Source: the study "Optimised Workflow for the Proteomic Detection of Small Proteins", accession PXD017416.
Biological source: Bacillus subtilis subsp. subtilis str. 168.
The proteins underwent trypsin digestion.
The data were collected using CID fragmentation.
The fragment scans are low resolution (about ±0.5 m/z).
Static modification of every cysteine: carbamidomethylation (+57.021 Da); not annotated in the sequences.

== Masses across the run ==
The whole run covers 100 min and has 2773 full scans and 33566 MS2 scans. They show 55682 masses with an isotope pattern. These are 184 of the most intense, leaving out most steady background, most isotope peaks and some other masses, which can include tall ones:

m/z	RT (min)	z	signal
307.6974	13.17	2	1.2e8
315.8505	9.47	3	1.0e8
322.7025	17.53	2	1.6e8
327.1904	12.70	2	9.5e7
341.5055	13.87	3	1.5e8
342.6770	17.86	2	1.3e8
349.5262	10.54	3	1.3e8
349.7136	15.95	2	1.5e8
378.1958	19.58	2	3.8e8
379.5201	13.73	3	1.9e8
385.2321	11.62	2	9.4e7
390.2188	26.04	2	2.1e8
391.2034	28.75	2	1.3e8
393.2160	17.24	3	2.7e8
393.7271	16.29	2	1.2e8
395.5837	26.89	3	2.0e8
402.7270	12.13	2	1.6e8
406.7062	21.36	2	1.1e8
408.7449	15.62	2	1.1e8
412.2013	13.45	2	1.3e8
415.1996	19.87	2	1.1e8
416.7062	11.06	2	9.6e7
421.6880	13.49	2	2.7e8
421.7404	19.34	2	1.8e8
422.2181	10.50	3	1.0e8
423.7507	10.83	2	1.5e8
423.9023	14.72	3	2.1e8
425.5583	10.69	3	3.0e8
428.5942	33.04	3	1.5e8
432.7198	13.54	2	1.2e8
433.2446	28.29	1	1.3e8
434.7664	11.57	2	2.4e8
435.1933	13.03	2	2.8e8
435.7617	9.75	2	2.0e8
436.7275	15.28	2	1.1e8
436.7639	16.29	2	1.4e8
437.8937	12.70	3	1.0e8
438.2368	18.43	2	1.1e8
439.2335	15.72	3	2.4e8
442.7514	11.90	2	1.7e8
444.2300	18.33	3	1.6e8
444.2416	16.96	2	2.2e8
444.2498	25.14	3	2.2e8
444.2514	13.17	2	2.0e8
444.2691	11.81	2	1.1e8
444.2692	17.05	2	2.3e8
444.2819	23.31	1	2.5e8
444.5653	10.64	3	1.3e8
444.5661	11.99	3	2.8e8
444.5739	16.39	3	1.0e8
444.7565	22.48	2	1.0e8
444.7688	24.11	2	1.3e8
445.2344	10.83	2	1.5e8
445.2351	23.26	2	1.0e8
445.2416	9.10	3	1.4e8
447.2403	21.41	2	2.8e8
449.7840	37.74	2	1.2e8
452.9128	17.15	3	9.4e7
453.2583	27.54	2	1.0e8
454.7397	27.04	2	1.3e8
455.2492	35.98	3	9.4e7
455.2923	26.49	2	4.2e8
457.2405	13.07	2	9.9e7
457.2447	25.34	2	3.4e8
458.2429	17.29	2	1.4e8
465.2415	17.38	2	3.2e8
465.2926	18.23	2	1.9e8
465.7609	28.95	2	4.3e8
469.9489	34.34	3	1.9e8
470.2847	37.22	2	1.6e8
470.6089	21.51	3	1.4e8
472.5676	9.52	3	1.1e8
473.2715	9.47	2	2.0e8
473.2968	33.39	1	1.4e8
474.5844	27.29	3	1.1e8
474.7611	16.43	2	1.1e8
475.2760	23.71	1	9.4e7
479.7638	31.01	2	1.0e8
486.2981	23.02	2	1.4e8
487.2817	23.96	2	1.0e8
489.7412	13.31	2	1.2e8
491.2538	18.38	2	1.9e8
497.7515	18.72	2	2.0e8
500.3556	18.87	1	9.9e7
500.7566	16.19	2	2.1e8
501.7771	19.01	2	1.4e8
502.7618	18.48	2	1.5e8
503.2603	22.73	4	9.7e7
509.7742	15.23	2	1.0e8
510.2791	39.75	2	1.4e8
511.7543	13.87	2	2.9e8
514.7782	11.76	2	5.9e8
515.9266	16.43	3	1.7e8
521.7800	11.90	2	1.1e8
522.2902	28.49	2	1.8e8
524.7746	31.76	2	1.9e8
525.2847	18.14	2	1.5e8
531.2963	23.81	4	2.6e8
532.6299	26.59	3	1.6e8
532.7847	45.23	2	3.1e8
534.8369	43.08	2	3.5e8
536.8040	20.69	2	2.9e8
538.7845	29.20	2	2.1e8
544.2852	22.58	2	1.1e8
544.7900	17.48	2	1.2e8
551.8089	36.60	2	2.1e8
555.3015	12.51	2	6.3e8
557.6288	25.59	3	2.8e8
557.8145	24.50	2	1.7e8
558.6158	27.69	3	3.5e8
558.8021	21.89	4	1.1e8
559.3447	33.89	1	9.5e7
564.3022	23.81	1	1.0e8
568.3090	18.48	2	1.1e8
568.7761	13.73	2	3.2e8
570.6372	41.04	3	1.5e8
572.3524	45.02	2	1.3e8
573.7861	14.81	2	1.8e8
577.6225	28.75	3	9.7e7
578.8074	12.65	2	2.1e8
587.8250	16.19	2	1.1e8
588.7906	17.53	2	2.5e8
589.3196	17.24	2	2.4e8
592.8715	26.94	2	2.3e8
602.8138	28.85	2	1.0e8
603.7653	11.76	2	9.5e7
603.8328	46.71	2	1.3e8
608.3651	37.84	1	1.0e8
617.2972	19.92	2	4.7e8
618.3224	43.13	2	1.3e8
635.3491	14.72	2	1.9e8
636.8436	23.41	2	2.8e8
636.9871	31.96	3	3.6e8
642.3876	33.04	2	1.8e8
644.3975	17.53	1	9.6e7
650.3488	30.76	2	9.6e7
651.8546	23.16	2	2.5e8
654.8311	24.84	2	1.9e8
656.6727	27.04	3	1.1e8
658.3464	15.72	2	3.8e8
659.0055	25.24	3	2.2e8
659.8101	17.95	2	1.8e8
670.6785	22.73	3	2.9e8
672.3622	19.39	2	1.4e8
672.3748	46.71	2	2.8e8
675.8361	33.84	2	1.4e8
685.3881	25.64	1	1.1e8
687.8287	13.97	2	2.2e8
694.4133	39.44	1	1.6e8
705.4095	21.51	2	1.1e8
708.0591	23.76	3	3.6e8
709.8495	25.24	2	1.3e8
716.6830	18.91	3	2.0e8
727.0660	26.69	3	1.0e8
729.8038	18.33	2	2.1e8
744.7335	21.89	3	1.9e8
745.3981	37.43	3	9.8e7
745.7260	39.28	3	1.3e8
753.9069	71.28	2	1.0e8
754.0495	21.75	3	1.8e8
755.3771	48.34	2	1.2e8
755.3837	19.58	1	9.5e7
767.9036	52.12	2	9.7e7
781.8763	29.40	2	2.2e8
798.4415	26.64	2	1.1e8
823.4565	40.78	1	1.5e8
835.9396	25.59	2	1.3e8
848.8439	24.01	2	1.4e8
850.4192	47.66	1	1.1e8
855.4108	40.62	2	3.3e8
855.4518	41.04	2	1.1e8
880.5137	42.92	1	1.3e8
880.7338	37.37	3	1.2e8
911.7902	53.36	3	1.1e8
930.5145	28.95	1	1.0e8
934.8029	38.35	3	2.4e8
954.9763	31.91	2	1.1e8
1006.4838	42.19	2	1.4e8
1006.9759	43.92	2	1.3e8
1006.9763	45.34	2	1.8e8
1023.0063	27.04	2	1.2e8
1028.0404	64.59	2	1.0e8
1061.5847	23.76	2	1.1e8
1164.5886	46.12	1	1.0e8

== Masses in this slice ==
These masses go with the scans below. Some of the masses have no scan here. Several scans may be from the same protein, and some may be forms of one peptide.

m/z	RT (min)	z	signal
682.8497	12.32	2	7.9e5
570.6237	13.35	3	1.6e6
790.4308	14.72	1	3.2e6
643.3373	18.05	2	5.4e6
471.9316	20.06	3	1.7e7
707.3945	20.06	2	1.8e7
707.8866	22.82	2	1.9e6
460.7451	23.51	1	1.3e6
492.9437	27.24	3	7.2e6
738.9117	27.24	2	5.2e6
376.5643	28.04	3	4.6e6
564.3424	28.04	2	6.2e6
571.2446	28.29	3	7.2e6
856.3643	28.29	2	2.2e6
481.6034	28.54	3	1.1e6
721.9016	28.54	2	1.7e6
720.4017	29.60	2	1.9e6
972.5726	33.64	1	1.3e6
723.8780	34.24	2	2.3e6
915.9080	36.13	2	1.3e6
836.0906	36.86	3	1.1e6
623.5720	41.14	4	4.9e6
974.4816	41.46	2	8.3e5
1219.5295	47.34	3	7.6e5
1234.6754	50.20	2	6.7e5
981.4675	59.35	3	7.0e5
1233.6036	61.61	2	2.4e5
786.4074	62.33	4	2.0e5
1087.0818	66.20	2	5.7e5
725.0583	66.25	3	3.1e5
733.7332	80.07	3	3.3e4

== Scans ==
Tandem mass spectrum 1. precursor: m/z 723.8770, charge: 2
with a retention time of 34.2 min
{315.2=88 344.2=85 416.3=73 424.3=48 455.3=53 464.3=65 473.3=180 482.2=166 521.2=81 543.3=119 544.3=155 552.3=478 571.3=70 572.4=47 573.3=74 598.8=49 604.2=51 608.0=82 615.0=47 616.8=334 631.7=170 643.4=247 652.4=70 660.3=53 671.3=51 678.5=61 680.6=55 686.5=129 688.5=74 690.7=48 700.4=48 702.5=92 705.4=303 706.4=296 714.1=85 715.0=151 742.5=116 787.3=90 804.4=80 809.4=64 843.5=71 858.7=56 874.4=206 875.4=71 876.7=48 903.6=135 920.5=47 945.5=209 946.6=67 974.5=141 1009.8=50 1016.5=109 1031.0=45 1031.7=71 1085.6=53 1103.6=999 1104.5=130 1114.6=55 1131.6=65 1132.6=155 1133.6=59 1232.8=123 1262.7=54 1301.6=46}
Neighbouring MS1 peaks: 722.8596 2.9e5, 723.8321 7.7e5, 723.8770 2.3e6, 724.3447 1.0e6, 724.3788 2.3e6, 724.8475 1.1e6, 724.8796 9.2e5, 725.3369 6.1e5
Plausible peptides: {"DVEPYTVVAGTPAK": "99%"}
Source protein: 2,3,4,5-tetrahydropyridine-2,6-dicarboxylate N-acetyltransferase (dapH, O34981)
Marked peaks:
m/z 315.2: y3
m/z 344.2: b3
m/z 416.3: y4
m/z 455.3: y5-H2O
m/z 473.3: y5
m/z 543.3: y11-H2O++
m/z 544.3: y6
m/z 552.3: y11++
m/z 604.2: b5
m/z 608.0: y12-H2O++
m/z 616.8: y12++
m/z 643.4: y7
m/z 705.4: b6
m/z 715.0: p-H2O++
m/z 742.5: y8
m/z 804.4: b7
m/z 843.5: y9
m/z 903.6: b8
m/z 974.5: b9
m/z 1031.7: b10
m/z 1085.6: y11-H2O
m/z 1103.6: y11
m/z 1104.5: y11 M+1
m/z 1114.6: b11-H2O
m/z 1132.6: b11
m/z 1133.6: b11 M+1
m/z 1232.8: y12

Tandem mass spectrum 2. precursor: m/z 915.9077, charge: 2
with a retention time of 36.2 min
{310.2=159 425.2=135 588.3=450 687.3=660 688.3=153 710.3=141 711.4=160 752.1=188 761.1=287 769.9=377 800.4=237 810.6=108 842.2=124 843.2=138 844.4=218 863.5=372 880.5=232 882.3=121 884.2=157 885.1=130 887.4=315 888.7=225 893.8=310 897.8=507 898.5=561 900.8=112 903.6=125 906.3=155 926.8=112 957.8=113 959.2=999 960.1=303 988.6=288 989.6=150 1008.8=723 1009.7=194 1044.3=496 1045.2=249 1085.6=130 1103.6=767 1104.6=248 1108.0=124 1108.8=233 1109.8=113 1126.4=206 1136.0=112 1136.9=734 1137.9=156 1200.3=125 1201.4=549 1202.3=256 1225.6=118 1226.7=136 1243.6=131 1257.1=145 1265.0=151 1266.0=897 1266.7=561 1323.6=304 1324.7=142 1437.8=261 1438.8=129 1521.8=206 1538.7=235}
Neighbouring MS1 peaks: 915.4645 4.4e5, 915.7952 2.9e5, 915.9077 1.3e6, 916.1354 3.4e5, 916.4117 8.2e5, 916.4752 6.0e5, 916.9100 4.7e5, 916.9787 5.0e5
Plausible peptides: {"YETNGYDTSIVYDYK": "99%"}
Source protein: Uncharacterized protein YoyH (yoyH, C0H437)
Marked peaks:
m/z 310.2: y2
m/z 425.2: y3
m/z 588.3: y4
m/z 687.3: y5
m/z 688.3: y5 M+1
m/z 710.3: b6-H2O
m/z 711.4: b6-NH3
m/z 769.9: y13++
m/z 800.4: y6
m/z 887.4: y7
m/z 988.6: y8
m/z 989.6: y8 M+1
m/z 1103.6: y9
m/z 1104.6: y9 M+1
m/z 1225.6: b11-H2O
m/z 1243.6: b11
m/z 1266.7: y10
m/z 1323.6: y11
m/z 1324.7: y11 M+1
m/z 1437.8: y12
m/z 1438.8: y12 M+1
m/z 1521.8: b13 or y13-NH3
m/z 1538.7: y13

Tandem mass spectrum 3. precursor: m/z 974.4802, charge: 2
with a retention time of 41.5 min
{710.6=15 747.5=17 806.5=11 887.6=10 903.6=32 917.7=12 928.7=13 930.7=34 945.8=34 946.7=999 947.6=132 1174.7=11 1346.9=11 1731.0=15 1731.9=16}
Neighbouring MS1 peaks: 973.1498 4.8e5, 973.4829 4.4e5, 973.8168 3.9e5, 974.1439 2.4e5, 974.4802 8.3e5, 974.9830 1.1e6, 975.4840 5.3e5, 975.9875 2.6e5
Plausible peptides: {"DTAQWGDFVSGPRVVDAK": "90%"}
Source protein: Ketol-acid reductoisomerase (NADP(+)) (ilvC, P37253)
Marked peaks:
m/z 903.6: b8-H2O
m/z 928.7: y9
m/z 1346.9: y13
m/z 1731.0: b16

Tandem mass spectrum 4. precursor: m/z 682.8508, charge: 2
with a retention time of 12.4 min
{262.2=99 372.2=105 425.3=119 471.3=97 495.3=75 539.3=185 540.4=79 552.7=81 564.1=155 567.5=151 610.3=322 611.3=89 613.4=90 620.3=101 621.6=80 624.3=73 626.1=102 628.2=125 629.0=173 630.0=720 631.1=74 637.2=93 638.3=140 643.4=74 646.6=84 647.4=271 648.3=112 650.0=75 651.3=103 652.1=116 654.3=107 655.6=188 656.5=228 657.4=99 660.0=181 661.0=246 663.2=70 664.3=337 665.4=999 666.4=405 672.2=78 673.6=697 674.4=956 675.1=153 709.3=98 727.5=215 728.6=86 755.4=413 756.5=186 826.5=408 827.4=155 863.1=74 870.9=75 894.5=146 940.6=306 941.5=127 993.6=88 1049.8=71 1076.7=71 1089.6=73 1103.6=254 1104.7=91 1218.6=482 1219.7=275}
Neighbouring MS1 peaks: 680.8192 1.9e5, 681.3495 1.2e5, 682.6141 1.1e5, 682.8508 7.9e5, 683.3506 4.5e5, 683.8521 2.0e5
Plausible peptides: {"NTRVGQVANYDK": "99%"}
Source protein: DNA-directed RNA polymerase subunit alpha (rpoA, P20429)
Marked peaks:
m/z 262.2: y2
m/z 372.2: b3
m/z 425.3: y3
m/z 471.3: b4
m/z 539.3: y4
m/z 540.4: y4 M+1
m/z 610.3: y5
m/z 611.3: y5 M+1
m/z 626.1: y11++
m/z 638.3: b6-H2O
m/z 656.5: b6
m/z 657.4: b6 M+1
m/z 673.6: p-H2O++
m/z 709.3: y6
m/z 727.5: a7
m/z 755.4: b7
m/z 756.5: b7 M+1
m/z 826.5: b8
m/z 827.4: b8 M+1
m/z 894.5: y8
m/z 940.6: b9
m/z 941.5: b9 M+1
m/z 993.6: y9
m/z 1103.6: b10
m/z 1104.7: b10 M+1
m/z 1218.6: b11
m/z 1219.7: b11 M+1

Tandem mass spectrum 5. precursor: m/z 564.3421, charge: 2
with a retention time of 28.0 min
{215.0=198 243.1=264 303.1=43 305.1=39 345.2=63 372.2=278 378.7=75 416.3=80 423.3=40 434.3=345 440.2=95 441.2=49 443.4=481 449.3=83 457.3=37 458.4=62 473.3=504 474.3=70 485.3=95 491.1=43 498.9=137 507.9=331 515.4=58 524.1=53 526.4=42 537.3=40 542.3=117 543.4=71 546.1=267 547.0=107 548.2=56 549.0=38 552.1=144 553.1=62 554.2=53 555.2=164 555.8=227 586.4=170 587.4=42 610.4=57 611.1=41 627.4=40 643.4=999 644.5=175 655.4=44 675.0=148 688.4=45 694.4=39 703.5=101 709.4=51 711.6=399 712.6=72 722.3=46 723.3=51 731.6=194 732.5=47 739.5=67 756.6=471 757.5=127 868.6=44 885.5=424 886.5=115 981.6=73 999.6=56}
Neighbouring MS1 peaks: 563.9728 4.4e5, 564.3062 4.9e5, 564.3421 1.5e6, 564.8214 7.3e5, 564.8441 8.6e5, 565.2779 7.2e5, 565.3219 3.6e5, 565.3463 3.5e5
Plausible peptides: {"LEELGLGLRK": "99%"}
Source protein: DNA-directed RNA polymerase subunit alpha (rpoA, P20429)
Marked peaks:
m/z 215.0: a2
m/z 243.1: b2
m/z 303.1: y2
m/z 372.2: b3
m/z 416.3: y3
m/z 434.3: y8-H2O++
m/z 443.4: y8++
m/z 457.3: a4
m/z 473.3: y4
m/z 474.3: y4 M+1
m/z 485.3: b4
m/z 498.9: y9-H2O++
m/z 507.9: y9++
m/z 542.3: b5
m/z 555.2: p-H2O++
m/z 586.4: y5
m/z 587.4: y5 M+1
m/z 643.4: y6
m/z 644.5: y6 M+1
m/z 655.4: b6
m/z 694.4: b7-H2O
m/z 739.5: y7-NH3
m/z 756.6: y7
m/z 757.5: y7 M+1
m/z 868.6: y8-NH3
m/z 885.5: y8
m/z 886.5: y8 M+1
m/z 981.6: b9

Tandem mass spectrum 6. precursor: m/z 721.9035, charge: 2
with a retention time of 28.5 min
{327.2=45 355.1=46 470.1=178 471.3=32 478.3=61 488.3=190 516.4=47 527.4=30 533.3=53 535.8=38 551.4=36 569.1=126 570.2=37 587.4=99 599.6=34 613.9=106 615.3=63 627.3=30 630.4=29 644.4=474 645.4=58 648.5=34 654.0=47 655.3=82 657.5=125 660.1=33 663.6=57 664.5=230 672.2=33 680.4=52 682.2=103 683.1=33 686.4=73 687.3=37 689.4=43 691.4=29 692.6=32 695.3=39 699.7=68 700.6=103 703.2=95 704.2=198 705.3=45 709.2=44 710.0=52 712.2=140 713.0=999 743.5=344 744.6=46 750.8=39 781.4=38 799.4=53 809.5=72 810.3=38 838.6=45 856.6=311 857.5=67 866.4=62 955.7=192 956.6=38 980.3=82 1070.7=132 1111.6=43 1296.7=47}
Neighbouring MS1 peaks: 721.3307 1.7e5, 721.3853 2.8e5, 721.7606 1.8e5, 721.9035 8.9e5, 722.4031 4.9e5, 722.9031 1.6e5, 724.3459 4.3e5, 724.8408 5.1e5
Plausible peptides: {"ESGVDVIVGVRQGK": "99%"}
Source protein: Ketol-acid reductoisomerase (NADP(+)) (ilvC, P37253)
Marked peaks:
m/z 355.1: b4-H2O
m/z 470.1: b5-H2O
m/z 488.3: y4 or b5
m/z 535.8: y10++
m/z 587.4: b6 or y5
m/z 613.9: y12++
m/z 627.3: y6-NH3
m/z 644.4: y6
m/z 645.4: y6 M+1
m/z 657.5: y13++
m/z 700.6: b7
m/z 713.0: p-H2O++
m/z 743.5: y7
m/z 744.6: y7 M+1
m/z 781.4: b8-H2O
m/z 799.4: b8
m/z 856.6: y8
m/z 857.5: y8 M+1
m/z 955.7: y9
m/z 956.6: y9 M+1
m/z 1070.7: y10
m/z 1111.6: b11

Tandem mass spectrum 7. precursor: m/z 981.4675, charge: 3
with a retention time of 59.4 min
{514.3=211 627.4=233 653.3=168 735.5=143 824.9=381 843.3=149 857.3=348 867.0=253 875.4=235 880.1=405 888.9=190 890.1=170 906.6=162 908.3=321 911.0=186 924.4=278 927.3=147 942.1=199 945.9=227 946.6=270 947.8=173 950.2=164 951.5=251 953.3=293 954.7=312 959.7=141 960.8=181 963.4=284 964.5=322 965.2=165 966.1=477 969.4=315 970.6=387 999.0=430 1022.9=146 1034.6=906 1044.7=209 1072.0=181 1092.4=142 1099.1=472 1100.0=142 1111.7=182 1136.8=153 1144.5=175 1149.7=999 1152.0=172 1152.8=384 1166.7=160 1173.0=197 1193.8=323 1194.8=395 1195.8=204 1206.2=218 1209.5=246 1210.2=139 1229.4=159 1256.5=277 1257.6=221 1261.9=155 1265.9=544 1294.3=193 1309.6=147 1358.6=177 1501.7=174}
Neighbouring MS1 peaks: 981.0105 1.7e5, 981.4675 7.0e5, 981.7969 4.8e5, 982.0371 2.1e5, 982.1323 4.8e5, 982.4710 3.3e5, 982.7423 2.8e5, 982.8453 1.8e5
Plausible peptides: {"(+26)-AGFETLTEAGYQPELAYFECLHELK": "30%"}
Source protein: Ketol-acid reductoisomerase (NADP(+)) (ilvC, P37253), if the peptide is right
Marked peaks:
m/z 514.3: b5-H2O
m/z 824.9: y13++
m/z 857.3: b8-H2O
m/z 875.4: b8
m/z 888.9: y14++
m/z 946.6: b9
m/z 947.8: b9 M+1
m/z 970.6: y15++
m/z 999.0: y16++
m/z 1034.6: y17++
m/z 1099.1: y18++
m/z 1149.7: y19++
m/z 1152.8: b20++
m/z 1206.2: y20++
m/z 1209.5: b21++
m/z 1256.5: y21++
m/z 1309.6: y10

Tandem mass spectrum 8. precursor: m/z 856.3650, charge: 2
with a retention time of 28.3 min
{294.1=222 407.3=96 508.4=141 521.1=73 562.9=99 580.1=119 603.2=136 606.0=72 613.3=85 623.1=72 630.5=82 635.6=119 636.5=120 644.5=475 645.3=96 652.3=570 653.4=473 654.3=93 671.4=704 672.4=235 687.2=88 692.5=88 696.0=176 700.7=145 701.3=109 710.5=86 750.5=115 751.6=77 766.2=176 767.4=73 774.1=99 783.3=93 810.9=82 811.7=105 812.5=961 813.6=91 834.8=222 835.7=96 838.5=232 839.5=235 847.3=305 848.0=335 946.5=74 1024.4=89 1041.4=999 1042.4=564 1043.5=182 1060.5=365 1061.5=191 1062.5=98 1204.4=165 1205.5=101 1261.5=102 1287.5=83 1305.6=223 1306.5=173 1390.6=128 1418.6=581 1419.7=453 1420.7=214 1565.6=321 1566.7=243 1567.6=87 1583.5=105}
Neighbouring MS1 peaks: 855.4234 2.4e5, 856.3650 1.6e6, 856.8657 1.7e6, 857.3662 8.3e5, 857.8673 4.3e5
Plausible peptides: {"YGRCDNCDYTLFK": "99%"}
Source protein: Uncharacterized protein YoyH (yoyH, C0H437)
Marked peaks:
m/z 294.1: y2
m/z 407.3: y3
m/z 508.4: y4
m/z 521.1: b8++
m/z 652.3: b5
m/z 671.4: y5
m/z 672.4: y5 M+1
m/z 766.2: b6
m/z 847.3: p-H2O++
m/z 946.5: y7
m/z 1024.4: b8-NH3
m/z 1041.4: b8
m/z 1042.4: b8 M+1
m/z 1060.5: y8
m/z 1061.5: y8 M+1
m/z 1204.4: b9
m/z 1205.5: b9 M+1
m/z 1287.5: b10-H2O
m/z 1305.6: b10
m/z 1306.5: b10 M+1
m/z 1390.6: a11
m/z 1418.6: b11
m/z 1419.7: b11 M+1
m/z 1565.6: b12
m/z 1566.7: b12 M+1

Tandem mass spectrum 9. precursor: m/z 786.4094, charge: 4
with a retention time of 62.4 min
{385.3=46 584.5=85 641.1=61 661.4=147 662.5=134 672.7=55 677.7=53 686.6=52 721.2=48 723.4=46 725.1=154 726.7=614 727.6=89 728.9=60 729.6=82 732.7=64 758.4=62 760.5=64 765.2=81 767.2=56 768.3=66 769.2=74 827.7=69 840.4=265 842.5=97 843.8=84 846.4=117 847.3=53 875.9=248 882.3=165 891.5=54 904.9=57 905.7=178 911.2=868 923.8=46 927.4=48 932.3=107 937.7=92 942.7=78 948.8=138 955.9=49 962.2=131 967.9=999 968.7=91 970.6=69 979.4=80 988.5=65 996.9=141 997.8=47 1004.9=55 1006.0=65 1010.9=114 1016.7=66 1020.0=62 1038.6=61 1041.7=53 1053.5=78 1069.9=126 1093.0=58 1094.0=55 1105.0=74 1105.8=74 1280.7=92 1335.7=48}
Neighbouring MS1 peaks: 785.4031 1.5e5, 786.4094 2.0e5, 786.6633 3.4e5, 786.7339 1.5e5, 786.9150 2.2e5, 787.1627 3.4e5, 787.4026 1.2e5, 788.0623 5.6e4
Plausible peptides: {"LEGISYDEMLELANLGAGVLHPRAVEFAK": "90%"}
Source protein: Aspartokinase 2 (lysC, P08495)
Marked peaks:
m/z 584.5: y10++ or y17+++
m/z 726.7: y14++
m/z 840.4: y16++
m/z 846.4: b15++
m/z 875.9: y17++ or y24-H2O+++
m/z 932.3: y18++
m/z 948.8: y26+++
m/z 967.9: y27+++
m/z 979.4: b19-H2O++
m/z 996.9: y19++
m/z 1010.9: y28+++
m/z 1038.6: b9
m/z 1280.7: b11

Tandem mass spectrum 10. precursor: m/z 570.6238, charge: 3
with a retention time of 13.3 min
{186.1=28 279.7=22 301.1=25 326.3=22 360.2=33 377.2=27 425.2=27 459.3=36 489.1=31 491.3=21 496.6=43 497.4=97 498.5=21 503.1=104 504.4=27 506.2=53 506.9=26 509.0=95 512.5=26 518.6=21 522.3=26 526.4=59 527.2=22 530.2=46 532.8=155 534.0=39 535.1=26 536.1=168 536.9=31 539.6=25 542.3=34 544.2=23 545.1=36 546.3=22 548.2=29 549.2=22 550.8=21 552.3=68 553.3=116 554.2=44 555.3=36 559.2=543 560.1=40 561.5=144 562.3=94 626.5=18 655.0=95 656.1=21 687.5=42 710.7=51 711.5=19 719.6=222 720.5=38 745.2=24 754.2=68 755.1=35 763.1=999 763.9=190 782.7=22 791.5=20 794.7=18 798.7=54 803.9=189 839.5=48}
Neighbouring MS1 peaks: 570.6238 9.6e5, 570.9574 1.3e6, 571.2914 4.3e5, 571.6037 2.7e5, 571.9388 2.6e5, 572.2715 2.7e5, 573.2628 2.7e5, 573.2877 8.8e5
Plausible peptides: {"NASENEHQIEVVGRK": "99%"}
Source protein: Ketol-acid reductoisomerase (NADP(+)) (ilvC, P37253)
Marked peaks:
m/z 186.1: b2
m/z 360.2: y3
m/z 459.3: y4
m/z 503.1: b9-H2O++ or y13-H2O+++
m/z 509.0: y13+++
m/z 532.8: y14+++
m/z 655.0: y11++
m/z 687.5: y6
m/z 719.6: y12++
m/z 763.1: y13++

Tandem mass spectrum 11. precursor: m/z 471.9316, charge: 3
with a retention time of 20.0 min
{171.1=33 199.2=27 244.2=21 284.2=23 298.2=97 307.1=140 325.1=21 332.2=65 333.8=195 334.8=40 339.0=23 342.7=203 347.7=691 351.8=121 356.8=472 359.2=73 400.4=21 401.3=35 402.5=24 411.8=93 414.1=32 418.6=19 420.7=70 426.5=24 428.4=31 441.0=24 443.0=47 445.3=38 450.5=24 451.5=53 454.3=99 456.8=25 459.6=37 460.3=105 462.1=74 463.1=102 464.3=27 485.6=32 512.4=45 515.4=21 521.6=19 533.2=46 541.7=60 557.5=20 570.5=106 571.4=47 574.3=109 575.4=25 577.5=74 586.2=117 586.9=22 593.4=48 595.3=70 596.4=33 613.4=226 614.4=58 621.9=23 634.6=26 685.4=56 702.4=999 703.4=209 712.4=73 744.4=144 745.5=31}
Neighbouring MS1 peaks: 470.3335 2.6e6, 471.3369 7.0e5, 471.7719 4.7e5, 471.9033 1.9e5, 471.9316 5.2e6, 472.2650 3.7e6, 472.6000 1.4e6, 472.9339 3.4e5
Plausible peptides: {"RAGINTVQELANK": "99%"}
Source protein: DNA-directed RNA polymerase subunit alpha (rpoA, P20429)
Marked peaks:
m/z 298.2: b6-H2O++
m/z 307.1: b6++
m/z 332.2: y3
m/z 342.7: y6-H2O++
m/z 347.7: b7-H2O++
m/z 351.8: y6++
m/z 356.8: b7++
m/z 401.3: y7++
m/z 411.8: b8-H2O++
m/z 445.3: y4
m/z 512.4: b5
m/z 541.7: b10++
m/z 574.3: y5
m/z 575.4: y5 M+1
m/z 595.3: b6-H2O
m/z 596.4: b6-H2O M+1
m/z 613.4: b6
m/z 614.4: b6 M+1
m/z 702.4: y6
m/z 703.4: y6 M+1
m/z 712.4: b7

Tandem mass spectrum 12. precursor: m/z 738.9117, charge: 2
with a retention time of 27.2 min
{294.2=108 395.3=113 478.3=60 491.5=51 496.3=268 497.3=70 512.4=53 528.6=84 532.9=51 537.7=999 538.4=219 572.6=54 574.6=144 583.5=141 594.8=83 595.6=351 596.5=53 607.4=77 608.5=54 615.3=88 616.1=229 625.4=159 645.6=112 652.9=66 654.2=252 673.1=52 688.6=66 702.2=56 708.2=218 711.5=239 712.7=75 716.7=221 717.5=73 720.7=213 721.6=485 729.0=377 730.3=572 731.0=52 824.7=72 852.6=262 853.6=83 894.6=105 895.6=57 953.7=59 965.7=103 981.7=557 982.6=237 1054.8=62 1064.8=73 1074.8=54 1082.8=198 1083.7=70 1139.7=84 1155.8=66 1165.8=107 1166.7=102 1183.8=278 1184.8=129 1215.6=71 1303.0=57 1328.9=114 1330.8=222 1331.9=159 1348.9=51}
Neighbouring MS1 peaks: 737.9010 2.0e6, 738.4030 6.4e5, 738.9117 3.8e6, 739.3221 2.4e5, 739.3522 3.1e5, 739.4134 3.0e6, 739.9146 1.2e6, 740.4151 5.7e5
Plausible peptides: {"GIGGARAGVLETTFK": "99%"}
Source protein: Ketol-acid reductoisomerase (NADP(+)) (ilvC, P37253)
Marked peaks:
m/z 294.2: y2
m/z 395.3: y3
m/z 478.3: y4-H2O
m/z 491.5: b11++
m/z 496.3: y4
m/z 497.3: y4 M+1
m/z 512.4: b6
m/z 583.5: b7 or b13-H2O++
m/z 607.4: y5-H2O
m/z 625.4: y5
m/z 654.2: y13++
m/z 711.5: a9
m/z 730.3: p-H2O++
m/z 824.7: a10
m/z 852.6: b10
m/z 853.6: b10 M+1
m/z 894.6: y8
m/z 895.6: y8 M+1
m/z 953.7: a11
m/z 965.7: y9
m/z 981.7: b11
m/z 982.6: b11 M+1
m/z 1054.8: a12
m/z 1064.8: b12-H2O
m/z 1082.8: b12
m/z 1083.7: b12 M+1
m/z 1155.8: a13
m/z 1165.8: b13-H2O
m/z 1183.8: b13
m/z 1184.8: b13 M+1
m/z 1330.8: b14
m/z 1331.9: b14 M+1

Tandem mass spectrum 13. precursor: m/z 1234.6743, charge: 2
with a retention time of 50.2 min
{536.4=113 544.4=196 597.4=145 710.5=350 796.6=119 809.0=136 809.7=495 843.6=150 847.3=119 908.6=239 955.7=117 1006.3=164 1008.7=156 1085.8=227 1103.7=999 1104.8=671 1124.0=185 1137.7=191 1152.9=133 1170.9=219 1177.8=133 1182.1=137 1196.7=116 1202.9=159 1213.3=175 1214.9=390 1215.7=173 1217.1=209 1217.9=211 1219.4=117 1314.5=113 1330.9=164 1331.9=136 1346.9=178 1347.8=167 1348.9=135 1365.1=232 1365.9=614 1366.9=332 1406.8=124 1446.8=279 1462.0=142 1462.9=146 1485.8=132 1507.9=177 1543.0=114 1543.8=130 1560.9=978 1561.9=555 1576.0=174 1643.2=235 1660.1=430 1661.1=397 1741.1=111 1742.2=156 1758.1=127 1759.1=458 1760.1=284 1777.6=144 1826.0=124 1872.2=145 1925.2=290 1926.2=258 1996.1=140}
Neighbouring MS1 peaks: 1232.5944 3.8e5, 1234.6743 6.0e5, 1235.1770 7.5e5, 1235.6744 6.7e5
Relative to scan 1, the neutral mass is about 1021.59 Da heavier. Shared peaks include that scan's y6, y9 and y11. Shifted by that mass: scan 1's b3 to 1365.9 (b15 here), b7 to 1826.0 (b19 here), b8 to 1925.2 (b20 here), b9 to 1996.1 (b21 here).
Plausible peptides: {"GAVVAAGAIVVNDVEPYTVVAGTPAK": "99%"}
Source protein: 2,3,4,5-tetrahydropyridine-2,6-dicarboxylate N-acetyltransferase (dapH, O34981)
Marked peaks:
m/z 544.4: y6
m/z 597.4: b8
m/z 710.5: b9
m/z 809.7: b10
m/z 843.6: y9
m/z 908.6: b11
m/z 1103.7: y11
m/z 1104.8: y11 M+1
m/z 1137.7: b13
m/z 1170.9: y24++
m/z 1214.9: y12-H2O
m/z 1215.7: y12-H2O M+1
m/z 1365.9: b15
m/z 1366.9: b15 M+1
m/z 1446.8: y14
m/z 1462.9: b16
m/z 1543.0: y15-H2O
m/z 1560.9: y15
m/z 1561.9: y15 M+1
m/z 1660.1: y16
m/z 1661.1: y16 M+1
m/z 1741.1: y17-H2O
m/z 1759.1: y17
m/z 1760.1: y17 M+1
m/z 1826.0: b19
m/z 1872.2: y18
m/z 1925.2: b20
m/z 1926.2: b20 M+1
m/z 1996.1: b21

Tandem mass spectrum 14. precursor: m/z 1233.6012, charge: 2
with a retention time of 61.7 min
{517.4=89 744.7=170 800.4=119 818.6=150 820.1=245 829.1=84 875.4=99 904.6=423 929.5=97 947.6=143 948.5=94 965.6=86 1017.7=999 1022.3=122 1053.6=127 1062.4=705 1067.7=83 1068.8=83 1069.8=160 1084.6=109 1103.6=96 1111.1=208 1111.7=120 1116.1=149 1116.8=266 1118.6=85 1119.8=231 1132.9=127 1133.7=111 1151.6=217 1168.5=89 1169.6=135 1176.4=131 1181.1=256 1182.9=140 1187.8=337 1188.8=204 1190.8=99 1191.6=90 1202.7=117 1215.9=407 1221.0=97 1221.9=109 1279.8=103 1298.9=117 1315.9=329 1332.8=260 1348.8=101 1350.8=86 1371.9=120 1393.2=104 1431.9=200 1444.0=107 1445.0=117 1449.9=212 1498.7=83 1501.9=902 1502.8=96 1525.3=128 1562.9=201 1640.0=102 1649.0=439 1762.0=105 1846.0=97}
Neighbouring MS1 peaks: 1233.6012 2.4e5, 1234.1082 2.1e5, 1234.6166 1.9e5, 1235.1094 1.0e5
Plausible peptides: {"EETETDLFGEQAVLCGGLSALVK": "99%"}
Source protein: Ketol-acid reductoisomerase (NADP(+)) (ilvC, P37253)
Marked peaks:
m/z 517.4: y5
m/z 744.7: y8
m/z 800.4: b7-H2O
m/z 818.6: b7
m/z 904.6: y9
m/z 947.6: b8-H2O
m/z 948.5: b8-H2O M+1
m/z 965.6: b8
m/z 1017.7: y10
m/z 1116.8: y11
m/z 1151.6: b10
m/z 1187.8: y12
m/z 1188.8: y12 M+1
m/z 1279.8: b11
m/z 1315.9: y13
m/z 1332.8: b12-H2O
m/z 1350.8: b12
m/z 1445.0: y14
m/z 1449.9: b13
m/z 1501.9: y15
m/z 1502.8: y15 M+1
m/z 1562.9: b14
m/z 1649.0: y16
m/z 1762.0: y17

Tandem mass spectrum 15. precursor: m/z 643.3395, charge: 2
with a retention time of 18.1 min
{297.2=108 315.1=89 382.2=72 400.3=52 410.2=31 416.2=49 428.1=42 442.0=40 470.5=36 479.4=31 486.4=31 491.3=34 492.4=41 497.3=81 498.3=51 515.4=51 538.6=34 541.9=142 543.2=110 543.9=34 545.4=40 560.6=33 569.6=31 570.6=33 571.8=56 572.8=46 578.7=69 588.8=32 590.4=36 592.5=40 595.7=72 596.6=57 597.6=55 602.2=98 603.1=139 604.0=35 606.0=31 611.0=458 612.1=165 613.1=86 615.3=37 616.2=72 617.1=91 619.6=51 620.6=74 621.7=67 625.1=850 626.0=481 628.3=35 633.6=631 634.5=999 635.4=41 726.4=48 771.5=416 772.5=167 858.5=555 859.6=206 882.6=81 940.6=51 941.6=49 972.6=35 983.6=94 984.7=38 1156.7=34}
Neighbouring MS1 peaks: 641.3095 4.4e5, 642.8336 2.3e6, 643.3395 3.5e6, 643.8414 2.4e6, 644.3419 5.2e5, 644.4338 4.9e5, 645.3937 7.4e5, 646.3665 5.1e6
Plausible peptides: {"EANISPEEIRK": "99%"}
Source protein: Protein SinI (sinI, P23308)
Marked peaks:
m/z 297.2: b3-H2O
m/z 315.1: b3
m/z 400.3: a4
m/z 410.2: b4-H2O
m/z 486.4: y8++
m/z 497.3: b5-H2O
m/z 515.4: b5
m/z 543.2: y9++
m/z 545.4: y4
m/z 634.5: p-H2O++
m/z 771.5: y6
m/z 772.5: y6 M+1
m/z 858.5: y7
m/z 859.6: y7 M+1
m/z 983.6: b9
m/z 984.7: b9 M+1
m/z 1156.7: y10

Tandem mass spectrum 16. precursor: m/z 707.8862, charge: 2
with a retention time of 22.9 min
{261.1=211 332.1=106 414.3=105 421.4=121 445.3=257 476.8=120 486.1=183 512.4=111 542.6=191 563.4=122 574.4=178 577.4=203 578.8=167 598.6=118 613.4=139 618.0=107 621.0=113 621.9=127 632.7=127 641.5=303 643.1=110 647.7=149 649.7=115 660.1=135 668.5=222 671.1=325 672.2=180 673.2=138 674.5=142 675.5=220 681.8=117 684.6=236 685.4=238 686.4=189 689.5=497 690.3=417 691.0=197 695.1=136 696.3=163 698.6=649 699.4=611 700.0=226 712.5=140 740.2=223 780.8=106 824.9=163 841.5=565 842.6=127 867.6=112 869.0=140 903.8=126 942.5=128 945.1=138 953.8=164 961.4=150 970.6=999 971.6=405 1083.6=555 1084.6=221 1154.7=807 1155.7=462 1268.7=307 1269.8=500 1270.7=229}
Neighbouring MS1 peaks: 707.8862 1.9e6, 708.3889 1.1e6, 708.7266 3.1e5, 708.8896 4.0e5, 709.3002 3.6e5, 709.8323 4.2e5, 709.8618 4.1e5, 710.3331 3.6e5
Against scan 11, the neutral mass is about 0.98 Da heavier. Shared peaks include scan 11's b5, b6, b7, y3, y4 and y5.
Plausible peptides: {"RAGINTVQ(deam)ELANK": "98%"}
Source protein: DNA-directed RNA polymerase subunit alpha (rpoA, P20429)
Marked peaks:
m/z 261.1: y2
m/z 332.1: y3
m/z 421.4: b8++
m/z 445.3: y4
m/z 512.4: b5
m/z 574.4: y5
m/z 613.4: b6
m/z 685.4: y6-H2O
m/z 698.6: p-H2O++
m/z 712.5: b7
m/z 841.5: b8
m/z 842.6: b8 M+1
m/z 970.6: b9
m/z 971.6: b9 M+1
m/z 1083.6: b10
m/z 1084.6: b10 M+1
m/z 1154.7: b11
m/z 1155.7: b11 M+1
m/z 1268.7: b12

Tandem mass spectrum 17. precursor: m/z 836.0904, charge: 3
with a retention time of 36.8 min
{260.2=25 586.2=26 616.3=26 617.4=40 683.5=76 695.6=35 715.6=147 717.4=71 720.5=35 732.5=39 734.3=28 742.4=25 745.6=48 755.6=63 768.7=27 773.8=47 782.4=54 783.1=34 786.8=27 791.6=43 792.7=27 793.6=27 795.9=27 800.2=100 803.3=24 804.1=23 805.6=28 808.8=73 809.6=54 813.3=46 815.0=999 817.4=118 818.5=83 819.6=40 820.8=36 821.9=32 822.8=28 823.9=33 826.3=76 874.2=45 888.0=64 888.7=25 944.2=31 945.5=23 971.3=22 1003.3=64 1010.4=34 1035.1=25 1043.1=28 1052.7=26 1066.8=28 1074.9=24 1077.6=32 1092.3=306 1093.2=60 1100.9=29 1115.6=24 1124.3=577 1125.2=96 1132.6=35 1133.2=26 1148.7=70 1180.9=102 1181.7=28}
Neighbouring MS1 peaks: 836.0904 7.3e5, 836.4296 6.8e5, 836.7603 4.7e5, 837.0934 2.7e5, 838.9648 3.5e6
Plausible peptides: {"IEDYVVENDRRNSAIPM(ox)LDLK": "99%"}
Source protein: 2,3,4,5-tetrahydropyridine-2,6-dicarboxylate N-acetyltransferase (dapH, O34981)
Marked peaks:
m/z 260.2: y2
m/z 715.6: y12++
m/z 732.5: y6
m/z 795.9: b13++
m/z 888.0: b15++
m/z 1077.6: b9
m/z 1124.3: b19++
m/z 1132.6: y19++
m/z 1180.9: b20++

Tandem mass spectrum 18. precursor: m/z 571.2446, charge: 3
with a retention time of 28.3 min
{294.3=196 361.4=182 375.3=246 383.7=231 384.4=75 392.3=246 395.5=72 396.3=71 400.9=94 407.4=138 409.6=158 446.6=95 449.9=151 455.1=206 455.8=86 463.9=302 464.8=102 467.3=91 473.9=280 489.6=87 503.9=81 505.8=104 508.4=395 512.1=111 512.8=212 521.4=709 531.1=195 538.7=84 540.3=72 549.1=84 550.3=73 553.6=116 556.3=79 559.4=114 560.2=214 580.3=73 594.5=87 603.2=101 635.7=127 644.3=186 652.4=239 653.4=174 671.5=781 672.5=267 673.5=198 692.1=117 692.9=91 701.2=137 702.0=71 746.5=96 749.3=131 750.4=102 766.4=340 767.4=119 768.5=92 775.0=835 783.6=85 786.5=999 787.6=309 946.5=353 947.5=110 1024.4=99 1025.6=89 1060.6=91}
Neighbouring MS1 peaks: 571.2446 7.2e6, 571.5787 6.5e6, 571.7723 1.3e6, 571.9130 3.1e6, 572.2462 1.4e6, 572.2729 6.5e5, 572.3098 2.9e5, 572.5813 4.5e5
The same neutral mass as scan 8, in a different charge state and at about the same time. The peaks in common include scan 8's b6, b8++, y2, y3, y4, y5, y7 and y8.
Plausible peptides: {"YGRCDNCDYTLFK": "99%"}
Source protein: Uncharacterized protein YoyH (yoyH, C0H437)
Marked peaks:
m/z 294.3: y2
m/z 383.7: b6++
m/z 407.4: y3
m/z 463.9: b7++
m/z 473.9: y7++
m/z 508.4: y4
m/z 521.4: b8++
m/z 531.1: y8++
m/z 644.3: b10-H2O++
m/z 652.4: b5
m/z 671.5: y5
m/z 672.5: y5 M+1
m/z 746.5: y11++
m/z 766.4: b6
m/z 767.4: b6 M+1
m/z 775.0: y12++
m/z 783.6: b12++
m/z 786.5: y6
m/z 787.6: y6 M+1
m/z 946.5: y7
m/z 947.5: y7 M+1
m/z 1060.6: y8

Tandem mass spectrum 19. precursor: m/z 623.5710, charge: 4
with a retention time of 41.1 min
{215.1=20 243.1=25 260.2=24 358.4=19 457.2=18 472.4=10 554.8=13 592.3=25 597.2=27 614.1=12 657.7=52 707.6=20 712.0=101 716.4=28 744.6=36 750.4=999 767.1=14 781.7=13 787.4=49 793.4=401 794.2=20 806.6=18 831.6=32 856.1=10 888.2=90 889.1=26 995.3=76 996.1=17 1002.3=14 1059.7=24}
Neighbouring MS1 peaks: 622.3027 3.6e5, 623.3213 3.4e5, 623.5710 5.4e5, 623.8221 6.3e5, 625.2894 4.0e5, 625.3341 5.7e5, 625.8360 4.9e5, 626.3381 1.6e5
Plausible peptides: {"IEDYVVENDRRNSAIPMLDLK selected as M+1": "80%", "IEDYVVENDRRN(deam)SAIPMLDLK": "10%", "IEDYVVEN(deam)DRRNSAIPMLDLK": "5%"}
Deamidation and a 13C precursor both add about 1 Da.
Source protein: 2,3,4,5-tetrahydropyridine-2,6-dicarboxylate N-acetyltransferase (dapH, O34981)
Marked peaks for the first candidate:
m/z 215.1: a2
m/z 243.1: b2
m/z 260.2: y2
m/z 657.7: y17+++
m/z 712.0: y18+++
m/z 716.4: y6
m/z 750.4: y19+++
m/z 793.4: y20+++
m/z 831.6: b14++
m/z 888.2: b15++

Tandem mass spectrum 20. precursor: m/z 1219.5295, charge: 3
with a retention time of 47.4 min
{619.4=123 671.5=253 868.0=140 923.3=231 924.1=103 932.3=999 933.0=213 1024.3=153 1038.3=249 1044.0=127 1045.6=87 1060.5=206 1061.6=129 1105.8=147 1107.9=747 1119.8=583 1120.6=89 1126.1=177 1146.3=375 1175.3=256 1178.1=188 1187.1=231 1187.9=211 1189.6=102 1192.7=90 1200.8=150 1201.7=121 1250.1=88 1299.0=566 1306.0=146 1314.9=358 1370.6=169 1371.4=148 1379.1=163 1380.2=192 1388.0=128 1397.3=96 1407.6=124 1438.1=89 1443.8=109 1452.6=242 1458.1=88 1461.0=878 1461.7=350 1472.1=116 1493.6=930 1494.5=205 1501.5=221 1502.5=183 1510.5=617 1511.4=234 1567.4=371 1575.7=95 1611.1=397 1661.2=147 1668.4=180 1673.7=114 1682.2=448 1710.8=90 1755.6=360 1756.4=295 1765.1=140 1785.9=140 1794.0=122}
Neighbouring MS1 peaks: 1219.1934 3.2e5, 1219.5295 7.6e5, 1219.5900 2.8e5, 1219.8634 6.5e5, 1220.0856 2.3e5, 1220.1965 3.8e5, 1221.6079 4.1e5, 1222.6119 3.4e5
Plausible peptides: {"GYDTSIVYEFNEYPDARSGRCDN(deam)CDYTLFK": "35%", "GYDTSIVYEFN(deam)EYPDARSGRCDNCDYTLFK": "20%"}
Positional isomers that this scan does not fully resolve.
Source protein: Uncharacterized protein YjzI (yjzI, C0H3Z3), if the peptide is right
Marked peaks for the first candidate:
m/z 671.5: y5
m/z 932.3: y15++
m/z 1045.6: b18-H2O++ or y25+++
m/z 1107.9: y27+++
m/z 1119.8: y18++
m/z 1146.3: y28+++
m/z 1200.8: y29+++
m/z 1299.0: b22++
m/z 1314.9: y21++
m/z 1461.0: y23++
m/z 1493.6: b25++
m/z 1510.5: y24++
m/z 1567.4: y25++
m/z 1611.1: y26++
m/z 1661.2: y27++
m/z 1682.2: b28++
m/z 1755.6: b29++
m/z 1794.0: b15

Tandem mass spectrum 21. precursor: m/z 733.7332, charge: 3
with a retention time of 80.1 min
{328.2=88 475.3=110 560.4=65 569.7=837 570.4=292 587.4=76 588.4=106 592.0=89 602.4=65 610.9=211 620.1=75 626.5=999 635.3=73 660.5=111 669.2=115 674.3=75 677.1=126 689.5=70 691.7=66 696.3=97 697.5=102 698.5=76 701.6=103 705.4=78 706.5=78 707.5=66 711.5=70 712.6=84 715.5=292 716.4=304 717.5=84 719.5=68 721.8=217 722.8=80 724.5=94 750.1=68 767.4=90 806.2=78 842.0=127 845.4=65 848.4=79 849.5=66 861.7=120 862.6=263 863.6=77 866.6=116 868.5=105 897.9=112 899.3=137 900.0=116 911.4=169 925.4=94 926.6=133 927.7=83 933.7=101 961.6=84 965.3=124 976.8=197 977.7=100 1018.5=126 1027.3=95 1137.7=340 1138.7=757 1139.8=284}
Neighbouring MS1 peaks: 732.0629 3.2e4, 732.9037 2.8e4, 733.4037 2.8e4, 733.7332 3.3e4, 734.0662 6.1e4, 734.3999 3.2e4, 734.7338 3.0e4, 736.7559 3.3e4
Plausible peptides: {"(+26)-LNDTLIAVVDTGVDSTLADLK": "30%"}
Source protein: Cell wall-associated protease (wprA, P54423), if the peptide is right
Marked peaks:
m/z 560.4: y11++
m/z 610.9: b12-H2O++
m/z 620.1: b12++
m/z 660.5: y6
m/z 696.3: b6
m/z 767.4: b7
m/z 848.4: b8-H2O
m/z 862.6: y8
m/z 863.6: y8 M+1
m/z 866.6: b8
m/z 868.5: b17-H2O++
m/z 961.6: y9
m/z 1027.3: b20++

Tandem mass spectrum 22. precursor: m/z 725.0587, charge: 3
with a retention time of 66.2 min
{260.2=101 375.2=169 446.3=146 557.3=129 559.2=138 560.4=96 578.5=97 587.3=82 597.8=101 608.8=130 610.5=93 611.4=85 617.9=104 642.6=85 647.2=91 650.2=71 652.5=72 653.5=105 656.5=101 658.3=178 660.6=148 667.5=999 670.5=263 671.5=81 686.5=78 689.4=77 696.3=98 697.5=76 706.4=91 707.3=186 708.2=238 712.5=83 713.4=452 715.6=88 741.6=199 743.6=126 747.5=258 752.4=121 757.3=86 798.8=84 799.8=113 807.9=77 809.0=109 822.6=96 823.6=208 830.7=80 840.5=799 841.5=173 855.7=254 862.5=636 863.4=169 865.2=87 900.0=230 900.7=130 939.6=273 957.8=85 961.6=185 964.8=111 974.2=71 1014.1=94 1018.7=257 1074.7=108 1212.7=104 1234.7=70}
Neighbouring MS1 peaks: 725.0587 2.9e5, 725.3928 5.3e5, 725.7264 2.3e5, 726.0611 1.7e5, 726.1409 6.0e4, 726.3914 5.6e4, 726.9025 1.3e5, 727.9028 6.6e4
Plausible peptides: {"LNDTLIAVVDTGVDSTLADLK": "99%"}
Source protein: Cell wall-associated protease (wprA, P54423)
Marked peaks:
m/z 260.2: y2
m/z 375.2: y3
m/z 446.3: y4
m/z 557.3: b5
m/z 559.2: y5
m/z 578.5: b11++
m/z 597.8: b12-H2O++
m/z 617.9: y12++
m/z 652.5: b6-H2O
m/z 656.5: b13++
m/z 660.6: y6
m/z 667.5: y13++
m/z 670.5: b6
m/z 671.5: b6 M+1
m/z 741.6: b7
m/z 747.5: y7
m/z 752.4: y15++
m/z 807.9: b16++
m/z 809.0: y16++
m/z 822.6: b8-H2O
m/z 840.5: b8
m/z 841.5: b8 M+1
m/z 855.7: b17-H2O++
m/z 862.5: y8
m/z 863.4: y8 M+1
m/z 900.0: b18++
m/z 939.6: b9
m/z 957.8: b19++
m/z 961.6: y9
m/z 1014.1: b20++
m/z 1018.7: y10
m/z 1212.7: b12
m/z 1234.7: y12

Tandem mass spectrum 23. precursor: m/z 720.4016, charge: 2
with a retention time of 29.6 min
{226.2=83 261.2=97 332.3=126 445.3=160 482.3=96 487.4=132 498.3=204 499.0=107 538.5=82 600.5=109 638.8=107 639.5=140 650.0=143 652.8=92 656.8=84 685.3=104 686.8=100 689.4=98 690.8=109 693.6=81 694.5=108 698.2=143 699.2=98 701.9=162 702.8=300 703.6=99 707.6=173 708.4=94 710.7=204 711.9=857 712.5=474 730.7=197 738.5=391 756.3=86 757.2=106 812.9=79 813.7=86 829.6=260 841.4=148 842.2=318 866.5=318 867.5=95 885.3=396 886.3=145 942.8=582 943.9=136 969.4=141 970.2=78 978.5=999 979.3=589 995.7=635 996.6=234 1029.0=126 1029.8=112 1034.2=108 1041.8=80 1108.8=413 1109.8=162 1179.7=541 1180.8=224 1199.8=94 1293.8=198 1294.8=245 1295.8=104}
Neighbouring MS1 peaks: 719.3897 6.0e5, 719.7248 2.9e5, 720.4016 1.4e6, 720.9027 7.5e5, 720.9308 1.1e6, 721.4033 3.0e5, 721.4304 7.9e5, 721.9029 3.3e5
Plausible peptides: {"(+26)-RAGINTVQELANK": "35%"}
Source protein: DNA-directed RNA polymerase subunit alpha (rpoA, P20429), if the peptide is right
Marked peaks:
m/z 226.2: a2
m/z 261.2: y2
m/z 332.3: y3
m/z 445.3: y4
m/z 538.5: b5
m/z 639.5: b6
m/z 711.9: p-H2O++
m/z 738.5: b7
m/z 866.5: b8
m/z 867.5: b8 M+1
m/z 995.7: b9
m/z 996.6: b9 M+1
m/z 1108.8: b10
m/z 1109.8: b10 M+1
m/z 1179.7: b11
m/z 1180.8: b11 M+1
m/z 1293.8: b12

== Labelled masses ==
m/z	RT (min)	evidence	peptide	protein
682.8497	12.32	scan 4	NTRVGQVANYDK	rpoA
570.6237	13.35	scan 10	NASENEHQIEVVGRK	ilvC
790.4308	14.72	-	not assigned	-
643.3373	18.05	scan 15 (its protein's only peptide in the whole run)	EANISPEEIRK	sinI (rests on one peptide)
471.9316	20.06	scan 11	RAGINTVQELANK	rpoA
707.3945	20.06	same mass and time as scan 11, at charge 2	RAGINTVQELANK	rpoA
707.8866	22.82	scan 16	RAGINTVQ(deam)ELANK	rpoA
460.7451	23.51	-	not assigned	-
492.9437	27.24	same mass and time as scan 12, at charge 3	GIGGARAGVLETTFK	ilvC
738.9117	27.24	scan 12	GIGGARAGVLETTFK	ilvC
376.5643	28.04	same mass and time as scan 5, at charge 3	LEELGLGLRK	rpoA
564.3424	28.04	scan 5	LEELGLGLRK	rpoA
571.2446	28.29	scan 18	YGRCDNCDYTLFK	yoyH
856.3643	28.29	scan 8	YGRCDNCDYTLFK	yoyH
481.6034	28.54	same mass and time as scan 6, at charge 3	ESGVDVIVGVRQGK	ilvC
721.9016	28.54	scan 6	ESGVDVIVGVRQGK	ilvC
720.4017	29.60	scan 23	(+26)-RAGINTVQELANK (only a guess)	rpoA, if the peptide is right
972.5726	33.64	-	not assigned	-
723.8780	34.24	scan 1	DVEPYTVVAGTPAK	dapH
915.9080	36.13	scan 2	YETNGYDTSIVYDYK	yoyH
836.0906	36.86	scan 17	IEDYVVENDRRNSAIPM(ox)LDLK	dapH
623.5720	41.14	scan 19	IEDYVVENDRRNSAIPMLDLK selected as M+1 (uncertain)	dapH
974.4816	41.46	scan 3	DTAQWGDFVSGPRVVDAK	ilvC
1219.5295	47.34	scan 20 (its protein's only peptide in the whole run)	GYDTSIVYEFNEYPDARSGRCDN(deam)CDYTLFK (only a guess)	yjzI, if the peptide is right (rests on one peptide)
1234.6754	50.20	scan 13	GAVVAAGAIVVNDVEPYTVVAGTPAK	dapH
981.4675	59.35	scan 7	(+26)-AGFETLTEAGYQPELAYFECLHELK (only a guess)	ilvC, if the peptide is right
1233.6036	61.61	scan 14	EETETDLFGEQAVLCGGLSALVK	ilvC
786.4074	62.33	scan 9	LEGISYDEMLELANLGAGVLHPRAVEFAK	lysC
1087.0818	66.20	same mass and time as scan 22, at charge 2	LNDTLIAVVDTGVDSTLADLK	wprA
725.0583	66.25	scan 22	LNDTLIAVVDTGVDSTLADLK	wprA
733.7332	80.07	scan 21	(+26)-LNDTLIAVVDTGVDSTLADLK (only a guess)	wprA, if the peptide is right

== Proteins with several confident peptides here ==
- Scans 1, 13, 17 and 19: 3 peptides of 2,3,4,5-tetrahydropyridine-2,6-dicarboxylate N-acetyltransferase (dapH, O34981). These scans cover residues 68-88 and 189-214 of its 236 residues.
- Scans 2, 8 and 18: 2 peptides of Uncharacterized protein YoyH (yoyH, C0H437). These scans cover residues 5-19 and 26-38 of its 59 residues.
- Scans 3, 6, 10, 12 and 14: 5 peptides of Ketol-acid reductoisomerase (NADP(+)) (ilvC, P37253). These scans cover residues 38-51, 170-207, 252-269 and 305-319 of its 342 residues. Scan 7 may belong here too.
- Scans 4, 5, 11 and 16: 3 peptides of DNA-directed RNA polymerase subunit alpha (rpoA, P20429). These scans cover residues 182-193, 268-280 and 303-312 of its 314 residues. Scan 23 may belong here too.